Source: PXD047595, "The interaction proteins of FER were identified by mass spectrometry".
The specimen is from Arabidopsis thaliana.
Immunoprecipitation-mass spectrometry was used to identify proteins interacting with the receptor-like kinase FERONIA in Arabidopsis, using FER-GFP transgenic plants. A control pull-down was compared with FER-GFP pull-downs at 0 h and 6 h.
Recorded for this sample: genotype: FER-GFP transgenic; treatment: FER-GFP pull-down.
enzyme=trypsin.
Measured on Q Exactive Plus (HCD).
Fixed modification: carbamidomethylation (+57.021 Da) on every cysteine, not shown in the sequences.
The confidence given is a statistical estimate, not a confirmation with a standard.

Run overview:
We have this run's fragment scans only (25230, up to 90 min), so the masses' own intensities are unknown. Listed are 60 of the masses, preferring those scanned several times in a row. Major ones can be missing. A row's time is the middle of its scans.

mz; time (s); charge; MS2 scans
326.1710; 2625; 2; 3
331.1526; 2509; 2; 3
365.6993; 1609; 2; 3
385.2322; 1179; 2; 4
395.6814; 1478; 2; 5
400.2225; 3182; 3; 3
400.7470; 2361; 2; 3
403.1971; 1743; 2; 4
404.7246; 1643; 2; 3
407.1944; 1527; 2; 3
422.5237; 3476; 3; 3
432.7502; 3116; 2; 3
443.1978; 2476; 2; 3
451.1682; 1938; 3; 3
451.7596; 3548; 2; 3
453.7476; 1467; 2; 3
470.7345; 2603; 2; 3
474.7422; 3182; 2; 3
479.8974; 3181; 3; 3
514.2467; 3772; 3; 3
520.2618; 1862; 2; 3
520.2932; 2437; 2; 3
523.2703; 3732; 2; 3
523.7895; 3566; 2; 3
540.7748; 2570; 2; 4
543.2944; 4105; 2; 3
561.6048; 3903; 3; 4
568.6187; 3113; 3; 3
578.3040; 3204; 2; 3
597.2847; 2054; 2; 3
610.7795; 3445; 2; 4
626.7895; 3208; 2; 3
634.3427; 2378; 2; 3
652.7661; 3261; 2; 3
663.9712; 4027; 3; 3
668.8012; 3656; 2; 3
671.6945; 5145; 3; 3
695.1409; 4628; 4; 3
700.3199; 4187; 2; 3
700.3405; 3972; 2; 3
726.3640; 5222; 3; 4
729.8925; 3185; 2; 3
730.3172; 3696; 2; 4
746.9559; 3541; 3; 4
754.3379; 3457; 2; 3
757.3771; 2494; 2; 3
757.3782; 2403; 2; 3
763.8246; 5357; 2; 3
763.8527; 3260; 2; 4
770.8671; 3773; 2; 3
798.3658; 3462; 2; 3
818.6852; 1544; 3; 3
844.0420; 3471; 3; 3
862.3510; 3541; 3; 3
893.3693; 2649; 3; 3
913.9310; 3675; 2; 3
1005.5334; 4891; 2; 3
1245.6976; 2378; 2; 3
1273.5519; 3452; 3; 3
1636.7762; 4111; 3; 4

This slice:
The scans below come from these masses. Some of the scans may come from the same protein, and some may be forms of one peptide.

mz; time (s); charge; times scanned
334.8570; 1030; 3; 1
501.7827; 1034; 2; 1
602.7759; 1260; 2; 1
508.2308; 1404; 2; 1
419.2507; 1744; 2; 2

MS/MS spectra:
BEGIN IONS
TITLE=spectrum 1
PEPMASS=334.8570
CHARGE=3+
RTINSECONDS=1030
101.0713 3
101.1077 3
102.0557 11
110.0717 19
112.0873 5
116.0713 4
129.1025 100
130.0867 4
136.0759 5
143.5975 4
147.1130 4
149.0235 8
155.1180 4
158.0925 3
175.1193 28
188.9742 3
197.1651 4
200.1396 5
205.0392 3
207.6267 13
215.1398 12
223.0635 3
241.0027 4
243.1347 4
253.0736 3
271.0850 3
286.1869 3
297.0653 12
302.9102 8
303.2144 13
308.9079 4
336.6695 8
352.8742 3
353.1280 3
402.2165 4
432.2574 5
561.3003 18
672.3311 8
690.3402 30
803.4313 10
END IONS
What it could be:
  AKIEEEKR [99%]
Annotation: 690.3402 y5; 175.1193 y1; 561.3003 y4; 207.6267 y3-H2O(2+); 303.2144 y2; 102.0557 imm(E); 803.4313 y6; 336.6695 y5-H2O(2+); 672.3311 y5-H2O; 432.2574 y3; 200.1396 b2; 112.0873 imm(R-NH3); 402.2165 y6(2+); 143.5975 y2-NH3(2+); 286.1869 y2-NH3; 158.0925 y1-NH3; 101.1077 imm(K)

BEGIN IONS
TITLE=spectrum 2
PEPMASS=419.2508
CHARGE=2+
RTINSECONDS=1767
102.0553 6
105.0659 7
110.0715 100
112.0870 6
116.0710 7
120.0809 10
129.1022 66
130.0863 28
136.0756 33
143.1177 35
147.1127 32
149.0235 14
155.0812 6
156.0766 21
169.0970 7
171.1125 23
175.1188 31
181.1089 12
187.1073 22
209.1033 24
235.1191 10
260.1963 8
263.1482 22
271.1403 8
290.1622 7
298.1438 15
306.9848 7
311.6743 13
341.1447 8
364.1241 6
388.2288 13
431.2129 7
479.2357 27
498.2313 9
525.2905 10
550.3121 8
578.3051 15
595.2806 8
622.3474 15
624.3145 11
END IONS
What it could be:
  HAVGNVLK [95%]
Annotation: 110.0715 imm(H); 129.1022 y1-H2O; 147.1127 y1; 130.0863 y1-NH3; 479.2357 b5; 209.1033 b2; 578.3051 b6; 181.1089 a2; 550.3121 a6; 260.1963 y2; 271.1403 VGN internal; 290.1622 b3-H2O

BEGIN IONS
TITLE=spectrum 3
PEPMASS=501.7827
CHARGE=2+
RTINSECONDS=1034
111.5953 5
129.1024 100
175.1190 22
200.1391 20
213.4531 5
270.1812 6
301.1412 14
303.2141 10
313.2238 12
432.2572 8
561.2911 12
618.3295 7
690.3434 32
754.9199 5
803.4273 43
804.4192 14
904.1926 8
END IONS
Same neutral mass as scan 1, in a different charge state and at about the same time. Shared peaks include that scan's b2, y1, y2, y3, y5 and y6.
What it could be:
  AKIEEEKR [99%]
Annotation: 803.4273 y6; 690.3434 y5; 175.1190 y1; 200.1391 b2; 313.2238 b3; 303.2141 y2; 432.2572 y3

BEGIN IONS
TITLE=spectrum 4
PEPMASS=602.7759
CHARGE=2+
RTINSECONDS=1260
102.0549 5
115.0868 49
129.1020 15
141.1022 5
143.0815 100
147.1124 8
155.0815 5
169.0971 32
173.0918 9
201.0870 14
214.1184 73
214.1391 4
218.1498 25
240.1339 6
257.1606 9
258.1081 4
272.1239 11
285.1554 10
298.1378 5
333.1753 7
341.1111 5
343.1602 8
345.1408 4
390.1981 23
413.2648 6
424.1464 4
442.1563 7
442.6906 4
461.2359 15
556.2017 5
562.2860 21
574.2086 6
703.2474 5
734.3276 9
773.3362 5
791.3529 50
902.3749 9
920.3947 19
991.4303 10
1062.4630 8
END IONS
What it could be:
  AAAAEGGDTAGEGK [45%]
  AAAAEGGDTAGDAK [45%]
More than one peptide fits the precursor and some of the fragments.
Annotation (top candidate): 143.0815 b2; 214.1184 b3; 791.3529 y9; 115.0868 a2; 390.1981 y4; 562.2860 y6; 920.3947 y10; 461.2359 y5; 129.1020 y1-H2O; 201.0870 AE internal; 272.1239 AAE internal; 991.4303 y11; 285.1554 b4; 173.0918 TA internal; 257.1606 a4; 902.3749 y10-H2O; 734.3276 y8; 343.1602 AAAE internal; 147.1124 y1; 1062.4630 y12; 333.1753 y3; 773.3362 y9-H2O; 102.0549 imm(E); 155.0815 TA-H2O internal; 258.1081 AEG internal; 345.1408 GDTA internal

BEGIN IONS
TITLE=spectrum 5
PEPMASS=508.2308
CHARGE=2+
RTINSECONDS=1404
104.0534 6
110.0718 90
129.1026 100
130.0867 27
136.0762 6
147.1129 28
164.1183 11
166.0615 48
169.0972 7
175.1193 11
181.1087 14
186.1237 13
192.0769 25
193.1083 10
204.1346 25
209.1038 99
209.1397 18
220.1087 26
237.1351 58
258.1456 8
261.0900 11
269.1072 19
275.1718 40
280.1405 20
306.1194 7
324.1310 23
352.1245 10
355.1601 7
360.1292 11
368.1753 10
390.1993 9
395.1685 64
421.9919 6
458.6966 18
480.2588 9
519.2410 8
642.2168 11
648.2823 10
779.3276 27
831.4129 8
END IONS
What it could be:
  VHMEEDAGK [99%]
Annotation: 129.1026 y1-H2O; 110.0718 imm(H); 237.1351 b2; 275.1718 y3; 147.1129 y1; 779.3276 y7; 130.0867 y1-NH3; 204.1346 y2; 209.1397 a2; 458.6966 y8(2+); 186.1237 y2-H2O; 648.2823 y6; 368.1753 b3; 390.1993 y4; 258.1456 y3-NH3; 519.2410 y5; 104.0534 imm(M)

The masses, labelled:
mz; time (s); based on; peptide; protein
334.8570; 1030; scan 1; AKIEEEKR; TPT
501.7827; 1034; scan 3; AKIEEEKR; TPT
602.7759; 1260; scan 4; AAAAEGGDTAGEGK (only a guess); -
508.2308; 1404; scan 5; VHMEEDAGK; GATB
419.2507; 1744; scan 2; HAVGNVLK; TPT

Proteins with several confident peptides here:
- Scans 1, 2 and 3: 2 peptides of Triose phosphate/phosphate translocator TPT, chloroplastic (TPT, Q9ZSR7). These scans cover residues 352-359 and 398-405 of its 410 residues.